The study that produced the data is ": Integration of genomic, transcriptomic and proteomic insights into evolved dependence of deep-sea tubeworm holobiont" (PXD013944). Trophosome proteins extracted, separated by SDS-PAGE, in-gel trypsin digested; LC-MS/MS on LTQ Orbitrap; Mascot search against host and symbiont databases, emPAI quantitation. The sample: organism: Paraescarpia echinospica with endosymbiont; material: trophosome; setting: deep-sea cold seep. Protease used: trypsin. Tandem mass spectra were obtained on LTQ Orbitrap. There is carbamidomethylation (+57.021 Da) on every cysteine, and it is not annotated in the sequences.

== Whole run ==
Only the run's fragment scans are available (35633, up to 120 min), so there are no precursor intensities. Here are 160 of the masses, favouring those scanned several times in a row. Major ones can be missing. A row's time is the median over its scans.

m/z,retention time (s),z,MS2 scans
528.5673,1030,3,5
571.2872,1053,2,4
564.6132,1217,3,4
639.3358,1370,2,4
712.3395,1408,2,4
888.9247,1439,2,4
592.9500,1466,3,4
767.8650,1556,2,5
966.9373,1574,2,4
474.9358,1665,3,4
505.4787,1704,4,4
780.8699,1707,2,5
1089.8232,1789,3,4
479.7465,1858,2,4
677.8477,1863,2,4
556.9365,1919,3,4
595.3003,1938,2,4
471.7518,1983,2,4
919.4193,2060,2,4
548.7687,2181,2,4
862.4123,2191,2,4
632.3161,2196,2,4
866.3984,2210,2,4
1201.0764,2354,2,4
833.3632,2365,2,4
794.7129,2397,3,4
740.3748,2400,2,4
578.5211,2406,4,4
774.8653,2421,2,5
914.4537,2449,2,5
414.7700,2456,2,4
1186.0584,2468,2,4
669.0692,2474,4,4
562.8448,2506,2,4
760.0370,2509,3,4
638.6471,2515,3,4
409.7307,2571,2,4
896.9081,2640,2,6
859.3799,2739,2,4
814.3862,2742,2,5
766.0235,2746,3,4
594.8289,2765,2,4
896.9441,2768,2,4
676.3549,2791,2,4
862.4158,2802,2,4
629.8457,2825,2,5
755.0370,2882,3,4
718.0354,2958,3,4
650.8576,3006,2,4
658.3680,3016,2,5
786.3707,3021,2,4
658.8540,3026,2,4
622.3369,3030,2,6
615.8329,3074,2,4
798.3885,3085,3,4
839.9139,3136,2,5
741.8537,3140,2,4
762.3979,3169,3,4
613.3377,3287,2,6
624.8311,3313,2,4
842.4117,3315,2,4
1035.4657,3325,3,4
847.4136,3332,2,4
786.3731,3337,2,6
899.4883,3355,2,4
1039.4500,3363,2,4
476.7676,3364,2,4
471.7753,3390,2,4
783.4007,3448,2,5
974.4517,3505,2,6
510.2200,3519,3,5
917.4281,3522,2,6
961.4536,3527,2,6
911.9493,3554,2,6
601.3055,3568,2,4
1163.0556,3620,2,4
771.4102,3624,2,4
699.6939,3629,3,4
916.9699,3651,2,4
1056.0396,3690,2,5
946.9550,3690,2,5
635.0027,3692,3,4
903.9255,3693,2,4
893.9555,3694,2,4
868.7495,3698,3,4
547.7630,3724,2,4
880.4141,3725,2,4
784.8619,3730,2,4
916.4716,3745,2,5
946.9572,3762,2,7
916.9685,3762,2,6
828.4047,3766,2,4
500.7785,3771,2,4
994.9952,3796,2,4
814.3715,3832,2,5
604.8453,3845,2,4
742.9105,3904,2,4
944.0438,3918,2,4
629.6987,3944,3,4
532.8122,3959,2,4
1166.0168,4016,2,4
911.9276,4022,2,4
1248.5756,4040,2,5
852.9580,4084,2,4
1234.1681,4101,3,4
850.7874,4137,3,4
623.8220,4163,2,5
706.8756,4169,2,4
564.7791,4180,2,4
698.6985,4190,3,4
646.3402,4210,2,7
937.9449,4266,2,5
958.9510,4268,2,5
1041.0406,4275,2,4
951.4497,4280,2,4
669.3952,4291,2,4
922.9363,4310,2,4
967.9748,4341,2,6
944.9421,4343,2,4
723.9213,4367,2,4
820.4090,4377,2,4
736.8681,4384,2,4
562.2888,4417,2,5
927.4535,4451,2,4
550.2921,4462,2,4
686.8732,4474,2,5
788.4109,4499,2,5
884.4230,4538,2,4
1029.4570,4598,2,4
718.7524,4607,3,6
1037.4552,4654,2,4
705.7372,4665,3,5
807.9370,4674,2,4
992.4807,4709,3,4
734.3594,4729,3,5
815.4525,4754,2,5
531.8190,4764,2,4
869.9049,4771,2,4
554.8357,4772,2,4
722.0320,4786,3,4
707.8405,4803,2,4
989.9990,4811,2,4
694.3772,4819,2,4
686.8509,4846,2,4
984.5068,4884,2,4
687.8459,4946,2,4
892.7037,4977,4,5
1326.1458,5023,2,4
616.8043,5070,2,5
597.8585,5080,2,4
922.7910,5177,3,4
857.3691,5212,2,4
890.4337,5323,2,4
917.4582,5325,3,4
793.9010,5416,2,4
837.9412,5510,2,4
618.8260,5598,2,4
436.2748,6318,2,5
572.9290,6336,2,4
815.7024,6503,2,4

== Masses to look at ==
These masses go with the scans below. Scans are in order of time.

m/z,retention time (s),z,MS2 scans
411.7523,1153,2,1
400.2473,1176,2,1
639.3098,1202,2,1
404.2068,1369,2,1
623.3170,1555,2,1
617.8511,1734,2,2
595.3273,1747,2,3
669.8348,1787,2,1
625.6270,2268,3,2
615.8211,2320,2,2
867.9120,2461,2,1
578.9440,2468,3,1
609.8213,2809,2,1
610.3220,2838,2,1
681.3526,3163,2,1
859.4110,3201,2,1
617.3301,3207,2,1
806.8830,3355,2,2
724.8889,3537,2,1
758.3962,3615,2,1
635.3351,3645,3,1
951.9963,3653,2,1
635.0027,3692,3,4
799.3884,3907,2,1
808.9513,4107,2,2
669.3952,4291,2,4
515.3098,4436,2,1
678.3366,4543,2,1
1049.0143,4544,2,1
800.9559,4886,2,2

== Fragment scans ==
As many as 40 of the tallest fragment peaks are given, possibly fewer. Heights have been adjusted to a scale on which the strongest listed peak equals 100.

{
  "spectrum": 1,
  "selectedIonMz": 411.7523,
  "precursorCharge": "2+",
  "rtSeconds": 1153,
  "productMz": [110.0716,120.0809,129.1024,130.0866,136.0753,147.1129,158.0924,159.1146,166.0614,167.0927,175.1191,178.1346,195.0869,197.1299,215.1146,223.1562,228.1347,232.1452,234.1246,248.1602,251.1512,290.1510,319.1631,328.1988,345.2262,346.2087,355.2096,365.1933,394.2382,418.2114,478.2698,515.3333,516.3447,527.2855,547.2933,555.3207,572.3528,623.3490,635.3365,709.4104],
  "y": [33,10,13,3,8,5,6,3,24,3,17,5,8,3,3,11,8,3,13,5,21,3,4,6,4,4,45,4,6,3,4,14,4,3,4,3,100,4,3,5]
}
Annotation: {"110.0716": "imm. H", "158.0924": "y1-NH3", "167.0927": "internal HG-CO", "175.1191": "y1", "195.0869": "internal HG", "215.1146": "y2-NH3", "223.1562": "a2", "228.1347": "internal GGI", "251.1512": "b2", "328.1988": "y3-NH3", "345.2262": "y3", "355.2096": "y7(2+)", "365.1933": "b4", "515.3333": "y5", "555.3207": "y6-NH3", "572.3528": "y6", "709.4104": "y7"}
Best candidate: IHGGILGR, probability 99%

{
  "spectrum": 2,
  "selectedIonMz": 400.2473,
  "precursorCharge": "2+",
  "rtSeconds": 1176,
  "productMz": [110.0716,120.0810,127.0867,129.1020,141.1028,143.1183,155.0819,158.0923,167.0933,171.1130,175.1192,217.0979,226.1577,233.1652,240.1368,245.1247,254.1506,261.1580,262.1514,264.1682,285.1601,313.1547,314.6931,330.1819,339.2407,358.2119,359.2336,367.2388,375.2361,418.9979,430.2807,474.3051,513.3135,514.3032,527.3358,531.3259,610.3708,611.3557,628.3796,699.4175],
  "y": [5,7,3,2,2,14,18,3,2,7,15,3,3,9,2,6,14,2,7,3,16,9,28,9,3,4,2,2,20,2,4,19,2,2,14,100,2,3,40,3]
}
Annotation: {"127.0867": "internal PG-CO", "143.1183": "a2", "155.0819": "internal PG", "158.0923": "y1-NH3", "171.1130": "b2", "175.1192": "y1", "245.1247": "y2-NH3", "254.1506": "internal PGV", "262.1514": "y2", "314.6931": "y6(2+)", "358.2119": "y3-NH3", "375.2361": "y3", "474.3051": "y4", "513.3135": "y5-H2O", "514.3032": "y5-NH3", "531.3259": "y5", "610.3708": "y6-H2O", "611.3557": "y6-NH3", "628.3796": "y6", "699.4175": "y7"}
Best candidate: VAPGVISR at M+1, probability 99%

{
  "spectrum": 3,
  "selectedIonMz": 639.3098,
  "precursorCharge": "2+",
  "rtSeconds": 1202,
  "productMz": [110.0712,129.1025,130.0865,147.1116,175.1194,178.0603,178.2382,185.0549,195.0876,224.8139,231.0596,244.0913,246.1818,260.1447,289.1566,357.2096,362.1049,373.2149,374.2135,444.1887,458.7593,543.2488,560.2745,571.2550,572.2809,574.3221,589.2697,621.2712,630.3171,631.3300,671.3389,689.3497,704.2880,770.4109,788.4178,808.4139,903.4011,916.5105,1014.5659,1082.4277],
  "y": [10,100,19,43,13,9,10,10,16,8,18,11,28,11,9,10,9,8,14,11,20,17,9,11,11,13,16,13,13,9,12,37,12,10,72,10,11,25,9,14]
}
Annotation: {"129.1025": "y1-H2O", "130.0865": "y1-NH3", "147.1116": "y1", "231.0596": "b2", "244.0913": "internal DQ", "246.1818": "y2", "260.1447": "internal MK", "357.2096": "y3-H2O", "362.1049": "b3", "458.7593": "y8(2+)", "571.2550": "b5-H2O", "574.3221": "y5", "589.2697": "b5", "671.3389": "y6-H2O", "689.3497": "y6", "704.2880": "b6", "770.4109": "y7-H2O", "788.4178": "y7", "903.4011": "b8", "916.5105": "y8"}
Best candidate: DDMKVDQAEVK, probability 99%

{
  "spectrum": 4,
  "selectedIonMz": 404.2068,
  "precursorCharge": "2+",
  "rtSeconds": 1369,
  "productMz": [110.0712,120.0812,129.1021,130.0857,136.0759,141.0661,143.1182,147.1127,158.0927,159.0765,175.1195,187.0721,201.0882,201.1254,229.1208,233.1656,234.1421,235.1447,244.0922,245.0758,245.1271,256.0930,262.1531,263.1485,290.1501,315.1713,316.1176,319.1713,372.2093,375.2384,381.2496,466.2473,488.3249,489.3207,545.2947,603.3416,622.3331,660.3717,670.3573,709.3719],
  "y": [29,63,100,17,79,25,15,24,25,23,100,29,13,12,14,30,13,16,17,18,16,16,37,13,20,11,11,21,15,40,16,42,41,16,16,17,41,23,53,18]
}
Annotation: {"141.0661": "b2-CH4SO", "158.0927": "y1-NH3", "175.1195": "y1", "245.1271": "y2-NH3", "256.0930": "b3-CH4SO", "262.1531": "y2", "372.2093": "p-CH4SO(2+)", "375.2384": "y3", "488.3249": "y4", "603.3416": "y5", "660.3717": "y6"}
Best candidate: M[+15.9949]GDLLSR, probability 98%

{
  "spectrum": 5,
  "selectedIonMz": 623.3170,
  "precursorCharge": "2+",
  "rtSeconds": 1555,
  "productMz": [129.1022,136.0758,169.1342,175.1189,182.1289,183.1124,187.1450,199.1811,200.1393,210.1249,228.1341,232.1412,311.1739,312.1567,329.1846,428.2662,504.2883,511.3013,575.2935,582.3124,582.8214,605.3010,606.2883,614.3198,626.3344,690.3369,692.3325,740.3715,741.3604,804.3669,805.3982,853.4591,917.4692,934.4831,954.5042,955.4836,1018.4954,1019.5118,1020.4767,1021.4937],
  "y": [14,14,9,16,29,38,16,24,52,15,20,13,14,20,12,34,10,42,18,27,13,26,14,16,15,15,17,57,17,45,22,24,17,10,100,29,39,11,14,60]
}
Annotation: {"175.1189": "y1", "200.1393": "a2", "210.1249": "b2-H2O", "228.1341": "b2", "232.1412": "y2", "311.1739": "b3-H2O", "312.1567": "b3-NH3", "329.1846": "b3", "428.2662": "y4", "511.3013": "y5-CH4SO", "575.2935": "y5", "614.3198": "p-H2O(2+)", "690.3369": "y6", "740.3715": "y7-CH4SO", "804.3669": "y7", "853.4591": "y8-CH4SO", "917.4692": "y8", "954.5042": "y9-CH4SO", "1018.4954": "y9"}
Best candidate: QVTINDM[+15.9949]PVGR, probability 99%

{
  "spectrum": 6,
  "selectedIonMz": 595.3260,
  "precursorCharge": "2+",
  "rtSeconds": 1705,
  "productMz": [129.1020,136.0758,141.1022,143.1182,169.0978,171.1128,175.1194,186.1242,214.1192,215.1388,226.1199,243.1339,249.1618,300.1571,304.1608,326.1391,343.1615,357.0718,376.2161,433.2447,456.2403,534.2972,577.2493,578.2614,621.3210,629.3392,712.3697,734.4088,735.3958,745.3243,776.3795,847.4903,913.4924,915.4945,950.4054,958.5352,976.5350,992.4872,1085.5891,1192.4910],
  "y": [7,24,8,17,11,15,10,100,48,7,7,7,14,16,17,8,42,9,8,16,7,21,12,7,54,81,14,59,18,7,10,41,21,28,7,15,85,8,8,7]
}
Annotation: {"129.1020": "y1-H2O", "186.1242": "a2", "214.1192": "b2", "215.1388": "internal EI-CO", "243.1339": "internal EI", "326.1391": "b3-NH3", "343.1615": "b3", "376.2161": "y4", "433.2447": "y5", "456.2403": "b4", "534.2972": "y6", "621.3210": "y7", "734.4088": "y8", "847.4903": "y9", "958.5352": "y10-H2O", "976.5350": "y10"}
Best candidate: NVEILSTGGTAK, probability 99%

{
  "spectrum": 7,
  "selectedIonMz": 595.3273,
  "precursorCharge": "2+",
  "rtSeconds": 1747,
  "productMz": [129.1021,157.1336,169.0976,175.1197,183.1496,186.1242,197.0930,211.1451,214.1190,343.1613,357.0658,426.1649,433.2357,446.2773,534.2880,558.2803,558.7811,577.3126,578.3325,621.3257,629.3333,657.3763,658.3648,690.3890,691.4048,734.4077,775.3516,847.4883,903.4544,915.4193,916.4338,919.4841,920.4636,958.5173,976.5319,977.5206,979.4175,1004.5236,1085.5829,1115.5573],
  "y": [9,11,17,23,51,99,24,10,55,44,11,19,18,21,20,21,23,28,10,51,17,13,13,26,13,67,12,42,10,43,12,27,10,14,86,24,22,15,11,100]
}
The same precursor as scan 6. Shared peaks include that scan's b2, b3, y6, y7, y8, y9 and y10.
Annotation: {"129.1021": "y1-H2O", "186.1242": "a2", "197.0930": "b2-NH3", "214.1190": "b2", "343.1613": "b3", "534.2880": "y6", "621.3257": "y7", "734.4077": "y8", "847.4883": "y9", "958.5173": "y10-H2O", "976.5319": "y10"}
Best candidate: NVEILSTGGTAK, probability 99%

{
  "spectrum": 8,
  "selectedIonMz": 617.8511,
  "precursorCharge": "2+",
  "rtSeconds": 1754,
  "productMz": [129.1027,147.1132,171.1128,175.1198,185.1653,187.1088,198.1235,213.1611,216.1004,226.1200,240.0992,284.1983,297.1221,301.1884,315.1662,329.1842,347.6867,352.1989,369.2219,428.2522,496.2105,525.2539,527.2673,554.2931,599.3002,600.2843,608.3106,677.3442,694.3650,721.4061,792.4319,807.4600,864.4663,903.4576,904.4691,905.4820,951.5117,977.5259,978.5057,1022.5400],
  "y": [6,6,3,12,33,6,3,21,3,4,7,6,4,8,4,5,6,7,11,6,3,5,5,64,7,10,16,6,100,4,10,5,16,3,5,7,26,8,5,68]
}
Annotation: {"171.1128": "internal VA", "175.1198": "y1", "185.1653": "a2", "213.1611": "b2", "216.1004": "internal ASG", "284.1983": "b3", "315.1662": "internal VASG", "329.1842": "internal ASGI", "347.6867": "y6(2+)", "352.1989": "y3-NH3", "369.2219": "y3", "428.2522": "b5", "677.3442": "y6-NH3", "694.3650": "y6", "807.4600": "y7", "864.4663": "y8", "951.5117": "y9", "1022.5400": "y10"}
Best candidate: LVASGIPNNPPR, probability 99%

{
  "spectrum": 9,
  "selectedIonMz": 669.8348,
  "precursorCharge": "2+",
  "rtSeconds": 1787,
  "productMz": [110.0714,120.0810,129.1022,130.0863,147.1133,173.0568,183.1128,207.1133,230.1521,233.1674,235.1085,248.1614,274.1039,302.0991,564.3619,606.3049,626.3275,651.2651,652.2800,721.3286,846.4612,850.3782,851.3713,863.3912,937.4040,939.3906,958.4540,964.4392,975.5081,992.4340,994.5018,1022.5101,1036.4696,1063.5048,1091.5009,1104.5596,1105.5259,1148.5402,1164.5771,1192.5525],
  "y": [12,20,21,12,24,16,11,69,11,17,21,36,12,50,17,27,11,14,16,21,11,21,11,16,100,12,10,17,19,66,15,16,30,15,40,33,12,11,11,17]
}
Annotation: {"120.0810": "imm. F", "129.1022": "y1-H2O", "130.0863": "y1-NH3", "147.1133": "y1", "207.1133": "a2", "230.1521": "y2-H2O", "235.1085": "b2", "248.1614": "y2", "863.3912": "b7", "964.4392": "a8", "975.5081": "y8", "992.4340": "b8", "1063.5048": "a9", "1091.5009": "b9", "1104.5596": "y9", "1192.5525": "b10"}
Best candidate: SFEEVRDEVTK, probability 99%

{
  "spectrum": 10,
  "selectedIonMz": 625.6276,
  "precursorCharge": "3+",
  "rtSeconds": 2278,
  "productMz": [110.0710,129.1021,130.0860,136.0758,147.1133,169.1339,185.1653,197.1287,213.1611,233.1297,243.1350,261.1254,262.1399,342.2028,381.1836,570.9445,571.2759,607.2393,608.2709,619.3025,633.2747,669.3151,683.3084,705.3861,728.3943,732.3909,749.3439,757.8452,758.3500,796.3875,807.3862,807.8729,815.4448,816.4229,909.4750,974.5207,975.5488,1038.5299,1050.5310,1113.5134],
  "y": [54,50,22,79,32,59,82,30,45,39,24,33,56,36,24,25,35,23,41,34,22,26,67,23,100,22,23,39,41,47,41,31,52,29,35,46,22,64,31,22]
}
Annotation: {"110.0710": "imm. H", "129.1021": "y1-H2O", "130.0860": "y1-NH3", "136.0758": "imm. Y", "147.1133": "y1", "233.1297": "a2", "261.1254": "b2", "262.1399": "y2", "570.9445": "y15(3+)", "571.2759": "y15(3+) isotope", "619.3025": "p-H2O(3+)", "669.3151": "y12-NH3(2+)", "749.3439": "y13-NH3(2+)", "757.8452": "y13(2+)", "758.3500": "y13(2+) isotope", "807.3862": "y14(2+)", "816.4229": "y8", "1113.5134": "y10"}
Best candidate: YPVCLQCHSPN[+0.9840]AALDK at M+1, probability 45% / YPVCLQ[+0.9840]CHSPNAALDK at M+1, probability 25%

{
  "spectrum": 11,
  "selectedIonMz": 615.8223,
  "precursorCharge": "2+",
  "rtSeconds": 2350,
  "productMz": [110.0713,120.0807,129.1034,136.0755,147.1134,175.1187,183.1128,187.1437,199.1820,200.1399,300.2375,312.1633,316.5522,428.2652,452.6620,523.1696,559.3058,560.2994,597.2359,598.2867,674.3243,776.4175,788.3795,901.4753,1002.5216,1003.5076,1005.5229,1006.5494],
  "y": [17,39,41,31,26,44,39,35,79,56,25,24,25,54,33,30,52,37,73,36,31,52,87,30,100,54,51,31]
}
Annotation: {"175.1187": "y1", "200.1399": "a2", "312.1633": "b3-NH3", "428.2652": "y4", "559.3058": "y5", "674.3243": "y6", "788.3795": "y7", "901.4753": "y8", "1002.5216": "y9"}
Best candidate: QVTINDMPVGR at M+1, probability 99%

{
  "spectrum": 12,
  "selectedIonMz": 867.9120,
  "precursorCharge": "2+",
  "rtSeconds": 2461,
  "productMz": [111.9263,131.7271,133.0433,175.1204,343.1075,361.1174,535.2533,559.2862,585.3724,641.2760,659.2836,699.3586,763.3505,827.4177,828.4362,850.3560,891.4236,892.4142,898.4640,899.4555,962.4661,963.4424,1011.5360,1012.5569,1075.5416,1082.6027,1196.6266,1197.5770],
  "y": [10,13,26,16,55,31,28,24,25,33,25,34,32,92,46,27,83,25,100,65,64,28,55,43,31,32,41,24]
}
Annotation: {"133.0433": "imm. C(cam)", "175.1204": "y1", "343.1075": "b3-H2O", "361.1174": "b3", "559.2862": "y6", "641.2760": "b6-H2O", "659.2836": "b6", "699.3586": "y8-CH4SO", "763.3505": "y8", "827.4177": "y10-CH4SO", "891.4236": "y10", "962.4661": "y11", "1011.5360": "y12-CH4SO", "1075.5416": "y12", "1196.6266": "y14-CH4SO"}
Best candidate: EACLNALAGAGM[+15.9949]GAAGQR at M+1, probability 90%

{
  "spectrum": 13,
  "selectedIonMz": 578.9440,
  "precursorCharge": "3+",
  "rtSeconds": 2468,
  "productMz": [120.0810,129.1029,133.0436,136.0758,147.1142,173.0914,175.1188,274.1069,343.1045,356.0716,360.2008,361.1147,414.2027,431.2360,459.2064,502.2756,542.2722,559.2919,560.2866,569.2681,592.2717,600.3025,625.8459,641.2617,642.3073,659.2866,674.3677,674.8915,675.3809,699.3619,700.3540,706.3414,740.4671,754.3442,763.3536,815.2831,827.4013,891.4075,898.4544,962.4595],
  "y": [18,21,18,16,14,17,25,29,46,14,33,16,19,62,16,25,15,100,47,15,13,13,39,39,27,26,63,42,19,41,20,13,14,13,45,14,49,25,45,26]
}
Annotation: {"133.0436": "imm. C(cam)", "173.0914": "a2", "175.1188": "y1", "343.1045": "b3-H2O", "360.2008": "y3", "361.1147": "b3", "414.2027": "y4-NH3", "431.2360": "y4", "459.2064": "internal ACLN", "502.2756": "y5", "542.2722": "y6-NH3", "559.2919": "y6", "641.2617": "b6-H2O", "659.2866": "b6", "706.3414": "y7", "754.3442": "b7-H2O", "763.3536": "y8", "891.4075": "y10", "898.4544": "y11-CH4SO", "962.4595": "y11"}
Best candidate: EACLNALAGAGM[+15.9949]GAAGQR at M+1, probability 99%

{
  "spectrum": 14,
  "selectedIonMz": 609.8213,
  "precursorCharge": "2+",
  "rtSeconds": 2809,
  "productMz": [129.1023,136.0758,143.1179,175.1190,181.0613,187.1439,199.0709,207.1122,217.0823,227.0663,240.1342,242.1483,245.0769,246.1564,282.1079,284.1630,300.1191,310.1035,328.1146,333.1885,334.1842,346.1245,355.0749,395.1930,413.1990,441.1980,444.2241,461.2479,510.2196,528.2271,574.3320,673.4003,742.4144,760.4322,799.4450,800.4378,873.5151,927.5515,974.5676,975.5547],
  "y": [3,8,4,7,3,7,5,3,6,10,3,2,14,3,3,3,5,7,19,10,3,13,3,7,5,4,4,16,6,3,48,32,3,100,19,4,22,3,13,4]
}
Annotation: {"175.1190": "y1", "217.0823": "a2", "227.0663": "b2-H2O", "242.1483": "internal LQ", "245.0769": "b2", "246.1564": "y2", "328.1146": "b3-H2O", "333.1885": "y3", "346.1245": "b3", "441.1980": "b4-H2O", "444.2241": "y4-NH3", "461.2479": "y4", "528.2271": "b5-H2O", "574.3320": "y5", "673.4003": "y6", "742.4144": "y7-H2O", "760.4322": "y7", "873.5151": "y8", "974.5676": "y9"}
Best candidate: EDTLSVLQSAR, probability 99%

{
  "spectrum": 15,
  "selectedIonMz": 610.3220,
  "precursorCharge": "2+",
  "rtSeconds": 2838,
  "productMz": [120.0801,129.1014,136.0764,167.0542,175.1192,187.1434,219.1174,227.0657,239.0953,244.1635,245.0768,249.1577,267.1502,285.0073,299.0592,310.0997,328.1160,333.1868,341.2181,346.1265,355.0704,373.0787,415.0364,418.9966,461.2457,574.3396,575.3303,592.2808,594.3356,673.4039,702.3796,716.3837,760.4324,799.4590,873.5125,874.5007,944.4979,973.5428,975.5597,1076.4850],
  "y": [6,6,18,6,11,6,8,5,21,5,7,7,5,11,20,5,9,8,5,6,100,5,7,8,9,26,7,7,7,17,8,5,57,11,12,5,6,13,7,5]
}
Annotation: {"175.1192": "y1", "227.0657": "b2-H2O", "245.0768": "b2", "328.1160": "b3-H2O", "333.1868": "y3", "341.2181": "internal VLQ", "346.1265": "b3", "461.2457": "y4", "574.3396": "y5", "673.4039": "y6", "760.4324": "y7", "873.5125": "y8"}
Best candidate: EDTLSVLQSAR at M+1, probability 99%

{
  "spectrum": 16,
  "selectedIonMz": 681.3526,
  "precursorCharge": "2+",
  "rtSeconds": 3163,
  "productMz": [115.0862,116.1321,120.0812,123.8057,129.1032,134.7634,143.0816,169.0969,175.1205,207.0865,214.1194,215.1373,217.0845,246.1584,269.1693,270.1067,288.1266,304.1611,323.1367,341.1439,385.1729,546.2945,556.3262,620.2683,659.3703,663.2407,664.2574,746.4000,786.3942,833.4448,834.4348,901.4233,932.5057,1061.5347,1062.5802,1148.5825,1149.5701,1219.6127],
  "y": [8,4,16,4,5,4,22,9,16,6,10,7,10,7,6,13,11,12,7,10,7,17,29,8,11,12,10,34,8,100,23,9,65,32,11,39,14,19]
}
Annotation: {"115.0862": "a2", "143.0816": "b2", "175.1205": "y1", "214.1194": "b3", "304.1611": "y2", "546.2945": "y4", "659.3703": "y5", "746.4000": "y6", "833.4448": "y7", "932.5057": "y8", "1061.5347": "y9", "1148.5825": "y10", "1219.6127": "y11"}
Best candidate: AAASEVSSILEER, probability 99%

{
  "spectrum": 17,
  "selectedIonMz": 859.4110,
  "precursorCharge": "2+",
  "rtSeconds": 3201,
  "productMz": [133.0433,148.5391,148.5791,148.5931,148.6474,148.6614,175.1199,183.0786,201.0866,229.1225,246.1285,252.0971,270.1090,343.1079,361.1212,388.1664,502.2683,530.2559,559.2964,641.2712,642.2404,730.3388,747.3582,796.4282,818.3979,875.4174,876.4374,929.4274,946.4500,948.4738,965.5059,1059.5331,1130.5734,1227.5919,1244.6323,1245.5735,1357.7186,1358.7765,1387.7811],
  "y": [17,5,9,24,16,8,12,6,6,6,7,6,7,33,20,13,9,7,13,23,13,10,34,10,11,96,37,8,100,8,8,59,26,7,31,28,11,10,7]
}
Annotation: {"133.0433": "imm. C(cam)", "175.1199": "y1", "183.0786": "b2-H2O", "201.0866": "b2", "343.1079": "b3-H2O", "361.1212": "b3", "388.1664": "internal CLN", "502.2683": "y5", "559.2964": "y6", "641.2712": "b6-H2O", "730.3388": "y8-NH3", "747.3582": "y8", "818.3979": "y9", "875.4174": "y10", "929.4274": "y11-NH3", "946.4500": "y11", "1059.5331": "y12", "1130.5734": "y13", "1227.5919": "y14-NH3", "1244.6323": "y14", "1357.7186": "y15"}
Best candidate: EACLNALAGAGMGAAGQR, probability 99%

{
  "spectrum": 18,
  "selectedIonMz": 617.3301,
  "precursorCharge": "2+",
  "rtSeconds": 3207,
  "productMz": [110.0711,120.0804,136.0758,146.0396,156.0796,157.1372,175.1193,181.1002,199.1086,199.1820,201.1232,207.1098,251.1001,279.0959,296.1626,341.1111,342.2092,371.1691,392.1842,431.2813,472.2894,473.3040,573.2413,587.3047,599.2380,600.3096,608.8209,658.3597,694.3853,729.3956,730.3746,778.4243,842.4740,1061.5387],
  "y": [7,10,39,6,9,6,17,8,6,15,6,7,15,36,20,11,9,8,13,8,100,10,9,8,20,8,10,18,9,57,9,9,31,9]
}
Annotation: {"136.0758": "imm. Y", "175.1193": "y1", "199.1086": "internal PT", "201.1232": "internal TV", "251.1001": "a2", "279.0959": "b2", "392.1842": "b3", "472.2894": "y4", "587.3047": "y5", "608.8209": "p-NH3(2+)", "658.3597": "y6", "729.3956": "y7", "842.4740": "y8"}
Best candidate: YDILAADPTVR, probability 99%

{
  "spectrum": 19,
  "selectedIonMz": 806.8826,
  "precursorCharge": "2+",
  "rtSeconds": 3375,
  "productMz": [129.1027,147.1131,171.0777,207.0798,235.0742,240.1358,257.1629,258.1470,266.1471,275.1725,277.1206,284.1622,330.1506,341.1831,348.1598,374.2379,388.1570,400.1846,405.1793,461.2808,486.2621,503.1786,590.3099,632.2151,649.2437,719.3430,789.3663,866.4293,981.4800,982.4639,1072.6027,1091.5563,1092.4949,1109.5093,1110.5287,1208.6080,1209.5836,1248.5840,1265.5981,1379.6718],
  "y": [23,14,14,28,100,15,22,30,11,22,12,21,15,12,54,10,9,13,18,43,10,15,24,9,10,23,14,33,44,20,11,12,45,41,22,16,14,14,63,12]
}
Annotation: {"129.1027": "y1-H2O", "147.1131": "y1", "171.0777": "b2-CH4SO", "207.0798": "a2", "235.0742": "b2", "258.1470": "y2-NH3", "275.1725": "y2", "284.1622": "b3-CH4SO", "330.1506": "b3-H2O", "341.1831": "b4-CH4SO", "348.1598": "b3", "374.2379": "y3", "400.1846": "internal GVQD", "405.1793": "b4", "461.2808": "y4", "590.3099": "y5", "719.3430": "y6", "866.4293": "y7", "1092.4949": "y9-NH3", "1109.5093": "y9", "1248.5840": "y11-NH3", "1265.5981": "y11"}
Best candidate: M[+15.9949]SLGVQDFEESVQK, probability 99%

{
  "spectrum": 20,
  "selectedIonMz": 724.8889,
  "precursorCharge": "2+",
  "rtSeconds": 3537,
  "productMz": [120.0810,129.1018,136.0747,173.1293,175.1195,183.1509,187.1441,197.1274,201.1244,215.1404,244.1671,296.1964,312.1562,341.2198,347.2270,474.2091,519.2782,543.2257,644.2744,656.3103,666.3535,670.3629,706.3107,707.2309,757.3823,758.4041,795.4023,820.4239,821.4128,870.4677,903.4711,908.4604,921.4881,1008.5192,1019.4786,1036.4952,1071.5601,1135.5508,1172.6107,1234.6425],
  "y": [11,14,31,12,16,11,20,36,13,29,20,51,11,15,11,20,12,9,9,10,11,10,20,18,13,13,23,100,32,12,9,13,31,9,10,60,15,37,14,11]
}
Annotation: {"120.0810": "imm. F", "129.1018": "y1-H2O", "173.1293": "internal TV-CO", "187.1441": "a2", "197.1274": "b2-H2O", "201.1244": "internal TV", "215.1404": "b2", "296.1964": "b3-H2O", "347.2270": "y3", "519.2782": "y5", "666.3535": "y6", "820.4239": "y8", "903.4711": "y9-H2O", "1019.4786": "y10-NH3", "1036.4952": "y10", "1135.5508": "y11", "1234.6425": "y12"}
Best candidate: LTVVDTPGFGDSIK, probability 99%

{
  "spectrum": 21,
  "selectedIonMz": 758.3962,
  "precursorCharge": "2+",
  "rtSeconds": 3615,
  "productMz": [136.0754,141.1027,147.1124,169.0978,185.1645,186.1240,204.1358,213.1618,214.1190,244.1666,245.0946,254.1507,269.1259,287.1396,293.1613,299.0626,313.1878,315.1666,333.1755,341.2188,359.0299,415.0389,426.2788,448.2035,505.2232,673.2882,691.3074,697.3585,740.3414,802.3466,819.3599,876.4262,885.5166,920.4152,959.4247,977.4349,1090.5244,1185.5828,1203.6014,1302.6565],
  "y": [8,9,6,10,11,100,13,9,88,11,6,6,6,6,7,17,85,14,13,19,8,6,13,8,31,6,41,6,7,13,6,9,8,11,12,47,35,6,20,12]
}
Annotation: {"147.1124": "y1", "185.1645": "internal VI-CO", "186.1240": "a2", "204.1358": "y2", "213.1618": "internal VI", "214.1190": "b2", "313.1878": "b3", "315.1666": "y3-H2O", "333.1755": "y3", "426.2788": "b4", "448.2035": "y4", "505.2232": "y5", "673.2882": "y6-H2O", "691.3074": "y6", "802.3466": "y7-NH3", "819.3599": "y7", "920.4152": "y8", "959.4247": "y9-H2O", "977.4349": "y9", "1090.5244": "y10", "1185.5828": "y11-H2O", "1203.6014": "y11", "1302.6565": "y12"}
Best candidate: NVVIIGTQWGDEGK, probability 99%

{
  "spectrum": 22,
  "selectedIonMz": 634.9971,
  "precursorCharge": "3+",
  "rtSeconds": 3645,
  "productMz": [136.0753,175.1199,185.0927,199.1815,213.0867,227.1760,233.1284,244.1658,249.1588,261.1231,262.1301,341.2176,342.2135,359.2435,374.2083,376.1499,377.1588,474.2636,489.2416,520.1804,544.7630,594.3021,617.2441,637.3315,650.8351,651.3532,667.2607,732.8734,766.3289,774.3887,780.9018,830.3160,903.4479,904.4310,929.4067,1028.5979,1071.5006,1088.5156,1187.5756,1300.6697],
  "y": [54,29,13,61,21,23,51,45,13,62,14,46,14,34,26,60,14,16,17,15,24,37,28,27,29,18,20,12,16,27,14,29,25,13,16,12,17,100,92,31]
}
Annotation: {"136.0753": "imm. Y", "175.1199": "y1", "185.0927": "internal DP-CO", "199.1815": "a2", "213.0867": "internal DP", "227.1760": "b2", "233.1284": "internal PY-CO", "261.1231": "internal PY", "342.2135": "y3-NH3", "359.2435": "y3", "374.2083": "internal PYI", "376.1499": "internal DPY", "474.2636": "y4", "544.7630": "y9(2+)", "594.3021": "y10(2+)", "637.3315": "y5", "650.8351": "y11(2+)", "774.3887": "y6", "780.9018": "y13(2+)", "903.4479": "y7", "1071.5006": "y9-NH3", "1088.5156": "y9", "1187.5756": "y10", "1300.6697": "y11"}
Best candidate: ILDPYIVGQEHYDIAR at M+1, probability 99%

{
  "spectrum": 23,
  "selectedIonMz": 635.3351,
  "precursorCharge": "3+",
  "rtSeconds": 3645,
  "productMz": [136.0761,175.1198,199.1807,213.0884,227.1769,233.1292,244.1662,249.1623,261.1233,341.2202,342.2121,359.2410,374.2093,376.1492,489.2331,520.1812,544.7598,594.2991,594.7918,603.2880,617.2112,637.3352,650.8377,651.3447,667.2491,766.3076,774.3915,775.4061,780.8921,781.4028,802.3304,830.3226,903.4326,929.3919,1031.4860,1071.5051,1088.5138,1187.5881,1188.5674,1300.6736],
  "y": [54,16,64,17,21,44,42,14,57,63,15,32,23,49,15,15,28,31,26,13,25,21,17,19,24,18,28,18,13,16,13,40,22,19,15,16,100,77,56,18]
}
Annotation: {"136.0761": "imm. Y", "175.1198": "y1", "199.1807": "a2", "213.0884": "internal DP", "227.1769": "b2", "233.1292": "internal PY-CO", "261.1233": "internal PY", "342.2121": "y3-NH3", "359.2410": "y3", "374.2093": "internal PYI", "376.1492": "internal DPY", "489.2331": "internal LDPY", "544.7598": "y9(2+)", "594.2991": "y10(2+)", "637.3352": "y5", "650.8377": "y11(2+)", "651.3447": "y11(2+) isotope", "774.3915": "y6", "780.8921": "y13(2+)", "903.4326": "y7", "1031.4860": "y8", "1071.5051": "y9-NH3", "1088.5138": "y9", "1187.5881": "y10", "1300.6736": "y11"}
Best candidate: ILDPYIVGQEHYDIAR at M+2, probability 99%

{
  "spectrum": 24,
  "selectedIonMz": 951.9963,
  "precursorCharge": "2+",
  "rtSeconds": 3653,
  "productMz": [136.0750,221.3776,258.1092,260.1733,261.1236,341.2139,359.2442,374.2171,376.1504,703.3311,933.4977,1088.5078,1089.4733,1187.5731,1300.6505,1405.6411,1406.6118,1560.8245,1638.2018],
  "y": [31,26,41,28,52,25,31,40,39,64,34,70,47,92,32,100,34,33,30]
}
Annotation: {"136.0750": "imm. Y", "359.2442": "y3", "376.1504": "internal DPY", "1088.5078": "y9", "1187.5731": "y10", "1300.6505": "y11"}
Best candidate: ILDPYIVGQEHYDIAR at M+1, probability 90%

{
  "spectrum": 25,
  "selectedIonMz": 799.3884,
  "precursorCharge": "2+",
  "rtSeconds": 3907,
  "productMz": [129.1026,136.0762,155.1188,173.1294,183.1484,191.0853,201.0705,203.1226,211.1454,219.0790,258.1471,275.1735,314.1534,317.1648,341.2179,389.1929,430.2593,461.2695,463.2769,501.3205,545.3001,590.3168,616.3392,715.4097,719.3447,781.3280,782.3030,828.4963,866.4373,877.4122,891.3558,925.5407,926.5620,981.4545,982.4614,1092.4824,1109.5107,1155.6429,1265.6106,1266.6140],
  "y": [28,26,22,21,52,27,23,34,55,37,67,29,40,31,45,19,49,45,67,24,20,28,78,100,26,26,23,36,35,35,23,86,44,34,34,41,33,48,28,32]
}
Annotation: {"129.1026": "y1-H2O", "191.0853": "a2", "201.0705": "b2-H2O", "219.0790": "b2", "258.1471": "y2-NH3", "275.1735": "y2", "314.1534": "b3-H2O", "389.1929": "b4", "461.2695": "y4", "590.3168": "y5", "719.3447": "y6", "866.4373": "y7", "981.4545": "y8", "982.4614": "y8 isotope", "1092.4824": "y9-NH3", "1109.5107": "y9", "1265.6106": "y11", "1266.6140": "y11 isotope"}
Best candidate: MSLGVQDFEESVQK at M+1, probability 99%

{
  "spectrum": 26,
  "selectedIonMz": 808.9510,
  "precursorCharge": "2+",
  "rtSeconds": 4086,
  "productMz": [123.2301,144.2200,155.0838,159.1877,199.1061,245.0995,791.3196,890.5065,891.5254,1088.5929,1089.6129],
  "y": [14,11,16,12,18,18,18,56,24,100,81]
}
Annotation: {"199.1061": "internal PT", "890.5065": "y8", "1088.5929": "y10"}
Best candidate: LLGPM[+15.9949]PTPGIAYLTR at M+1, probability 60%

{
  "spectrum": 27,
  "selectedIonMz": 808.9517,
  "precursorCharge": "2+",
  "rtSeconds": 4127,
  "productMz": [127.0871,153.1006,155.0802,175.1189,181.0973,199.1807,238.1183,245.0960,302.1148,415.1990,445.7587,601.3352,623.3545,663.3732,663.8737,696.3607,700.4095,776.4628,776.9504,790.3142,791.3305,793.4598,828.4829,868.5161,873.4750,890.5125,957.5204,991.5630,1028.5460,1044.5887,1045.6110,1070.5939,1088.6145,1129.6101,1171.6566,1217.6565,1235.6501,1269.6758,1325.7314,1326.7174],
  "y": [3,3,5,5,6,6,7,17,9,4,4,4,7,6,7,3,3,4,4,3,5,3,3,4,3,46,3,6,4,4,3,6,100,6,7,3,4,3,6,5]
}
Annotation: {"127.0871": "internal GP-CO", "155.0802": "internal GP", "175.1189": "y1", "199.1807": "a2", "245.0960": "internal PM[+15.9949]", "445.7587": "y8(2+)", "623.3545": "y5", "793.4598": "y7", "890.5125": "y8", "991.5630": "y9", "1070.5939": "y10-H2O", "1088.6145": "y10", "1171.6566": "y11-CH4SO", "1235.6501": "y11", "1325.7314": "y13-CH4SO"}
Best candidate: LLGPM[+15.9949]PTPGIAYLTR at M+1, probability 99%

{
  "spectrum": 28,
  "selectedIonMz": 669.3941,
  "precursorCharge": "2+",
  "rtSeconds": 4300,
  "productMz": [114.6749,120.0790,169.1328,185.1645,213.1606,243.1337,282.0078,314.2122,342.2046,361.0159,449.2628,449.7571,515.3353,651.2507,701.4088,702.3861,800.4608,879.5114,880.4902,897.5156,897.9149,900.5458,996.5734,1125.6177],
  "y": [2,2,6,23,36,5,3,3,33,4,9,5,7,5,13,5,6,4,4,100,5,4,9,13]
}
Annotation: {"185.1645": "a2", "213.1606": "b2", "243.1337": "internal LE", "314.2122": "a3", "342.2046": "b3", "449.2628": "y9(2+)", "515.3353": "y5", "800.4608": "y8", "879.5114": "y9-H2O", "880.4902": "b9", "897.5156": "y9", "996.5734": "y10", "1125.6177": "y11"}
Best candidate: VLEVPVGEGLLGR, probability 99%

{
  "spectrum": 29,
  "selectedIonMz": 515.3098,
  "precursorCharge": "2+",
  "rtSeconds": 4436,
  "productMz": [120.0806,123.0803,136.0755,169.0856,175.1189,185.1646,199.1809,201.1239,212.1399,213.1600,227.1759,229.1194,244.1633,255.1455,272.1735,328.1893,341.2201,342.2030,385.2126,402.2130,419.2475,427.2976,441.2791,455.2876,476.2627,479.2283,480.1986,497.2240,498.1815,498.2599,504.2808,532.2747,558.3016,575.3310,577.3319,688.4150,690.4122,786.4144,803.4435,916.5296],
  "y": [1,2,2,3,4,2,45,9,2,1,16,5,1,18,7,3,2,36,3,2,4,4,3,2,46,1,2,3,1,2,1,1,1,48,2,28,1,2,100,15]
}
Annotation: {"120.0806": "imm. F", "175.1189": "y1", "185.1646": "internal IV-CO", "199.1809": "a2", "201.1239": "internal LD-CO", "213.1600": "internal IV", "227.1759": "b2", "229.1194": "internal LD", "255.1455": "y2-NH3", "272.1735": "y2", "328.1893": "internal DIV", "342.2030": "b3", "402.2130": "y3-NH3", "455.2876": "b4", "476.2627": "y4", "558.3016": "y5-NH3", "575.3310": "y5", "688.4150": "y6", "786.4144": "y7-NH3", "803.4435": "y7", "916.5296": "y8"}
Best candidate: LLDIVGFPR, probability 99%

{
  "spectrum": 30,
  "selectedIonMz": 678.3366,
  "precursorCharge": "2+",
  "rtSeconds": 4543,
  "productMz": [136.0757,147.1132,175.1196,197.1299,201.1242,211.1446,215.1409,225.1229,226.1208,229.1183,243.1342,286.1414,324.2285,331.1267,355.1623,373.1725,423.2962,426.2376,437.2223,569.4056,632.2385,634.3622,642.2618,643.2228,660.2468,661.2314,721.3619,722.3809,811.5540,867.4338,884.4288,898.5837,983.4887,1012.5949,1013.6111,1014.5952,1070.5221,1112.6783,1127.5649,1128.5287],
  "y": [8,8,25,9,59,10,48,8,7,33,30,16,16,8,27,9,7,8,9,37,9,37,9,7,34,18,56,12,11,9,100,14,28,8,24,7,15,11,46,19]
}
Annotation: {"136.0757": "imm. Y", "175.1196": "y1", "201.1242": "a2", "229.1183": "b2", "286.1414": "b3", "355.1623": "b4-H2O", "373.1725": "b4", "437.2223": "y3", "721.3619": "y6", "884.4288": "y7", "983.4887": "y8", "1070.5221": "y9", "1127.5649": "y10"}
Best candidate: DLGSVYGQVFDR, probability 99%

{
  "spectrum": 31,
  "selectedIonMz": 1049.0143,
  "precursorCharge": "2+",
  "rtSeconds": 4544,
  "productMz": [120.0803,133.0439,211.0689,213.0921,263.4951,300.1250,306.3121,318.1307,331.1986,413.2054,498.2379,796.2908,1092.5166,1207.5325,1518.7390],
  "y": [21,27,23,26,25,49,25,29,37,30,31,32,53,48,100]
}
Annotation: {"120.0803": "imm. F", "133.0439": "imm. C(cam)", "318.1307": "internal SET", "331.1986": "y3", "413.2054": "b4-H2O", "1092.5166": "y9", "1207.5325": "y10", "1518.7390": "y13"}
Best candidate: LSETFPTLDCSQCILSPK at M+1, probability 60%

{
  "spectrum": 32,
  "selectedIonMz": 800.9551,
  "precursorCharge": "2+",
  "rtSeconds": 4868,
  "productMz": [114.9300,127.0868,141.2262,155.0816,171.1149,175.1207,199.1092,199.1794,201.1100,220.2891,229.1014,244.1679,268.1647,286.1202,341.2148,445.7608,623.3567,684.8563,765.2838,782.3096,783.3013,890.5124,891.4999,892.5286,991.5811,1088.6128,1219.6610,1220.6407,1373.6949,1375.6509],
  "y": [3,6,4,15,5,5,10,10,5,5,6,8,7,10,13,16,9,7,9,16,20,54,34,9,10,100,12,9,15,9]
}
Annotation: {"127.0868": "internal GP-CO", "155.0816": "internal GP", "171.1149": "internal LG", "175.1207": "y1", "199.1092": "internal PT", "199.1794": "a2", "229.1014": "internal PM", "445.7608": "y8(2+)", "623.3567": "y5", "890.5124": "y8", "1088.6128": "y10", "1219.6610": "y11"}
Best candidate: LLGPMPTPGIAYLTR at M+1, probability 90%

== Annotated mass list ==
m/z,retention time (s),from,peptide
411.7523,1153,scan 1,IHGGILGR
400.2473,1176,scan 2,VAPGVISR at M+1
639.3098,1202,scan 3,DDMKVDQAEVK
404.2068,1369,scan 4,M[+15.9949]GDLLSR
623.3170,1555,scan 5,QVTINDM[+15.9949]PVGR
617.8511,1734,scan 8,LVASGIPNNPPR
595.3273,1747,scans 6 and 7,NVEILSTGGTAK
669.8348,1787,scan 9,SFEEVRDEVTK
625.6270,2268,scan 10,YPVCLQCHSPN[+0.9840]AALDK at M+1 (only a guess)
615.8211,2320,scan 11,QVTINDMPVGR at M+1
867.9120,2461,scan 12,EACLNALAGAGM[+15.9949]GAAGQR at M+1
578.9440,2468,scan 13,EACLNALAGAGM[+15.9949]GAAGQR at M+1
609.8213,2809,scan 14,EDTLSVLQSAR
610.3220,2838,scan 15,EDTLSVLQSAR at M+1
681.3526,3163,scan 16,AAASEVSSILEER
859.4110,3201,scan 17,EACLNALAGAGMGAAGQR
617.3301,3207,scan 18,YDILAADPTVR
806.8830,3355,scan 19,M[+15.9949]SLGVQDFEESVQK
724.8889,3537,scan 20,LTVVDTPGFGDSIK
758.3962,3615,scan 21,NVVIIGTQWGDEGK
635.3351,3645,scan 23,ILDPYIVGQEHYDIAR at M+2
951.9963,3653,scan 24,ILDPYIVGQEHYDIAR at M+1
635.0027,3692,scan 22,ILDPYIVGQEHYDIAR at M+1
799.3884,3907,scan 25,MSLGVQDFEESVQK at M+1
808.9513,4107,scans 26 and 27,LLGPM[+15.9949]PTPGIAYLTR at M+1
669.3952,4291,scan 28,VLEVPVGEGLLGR
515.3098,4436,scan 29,LLDIVGFPR
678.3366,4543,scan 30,DLGSVYGQVFDR
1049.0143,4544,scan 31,LSETFPTLDCSQCILSPK at M+1 (uncertain)
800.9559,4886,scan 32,LLGPMPTPGIAYLTR at M+1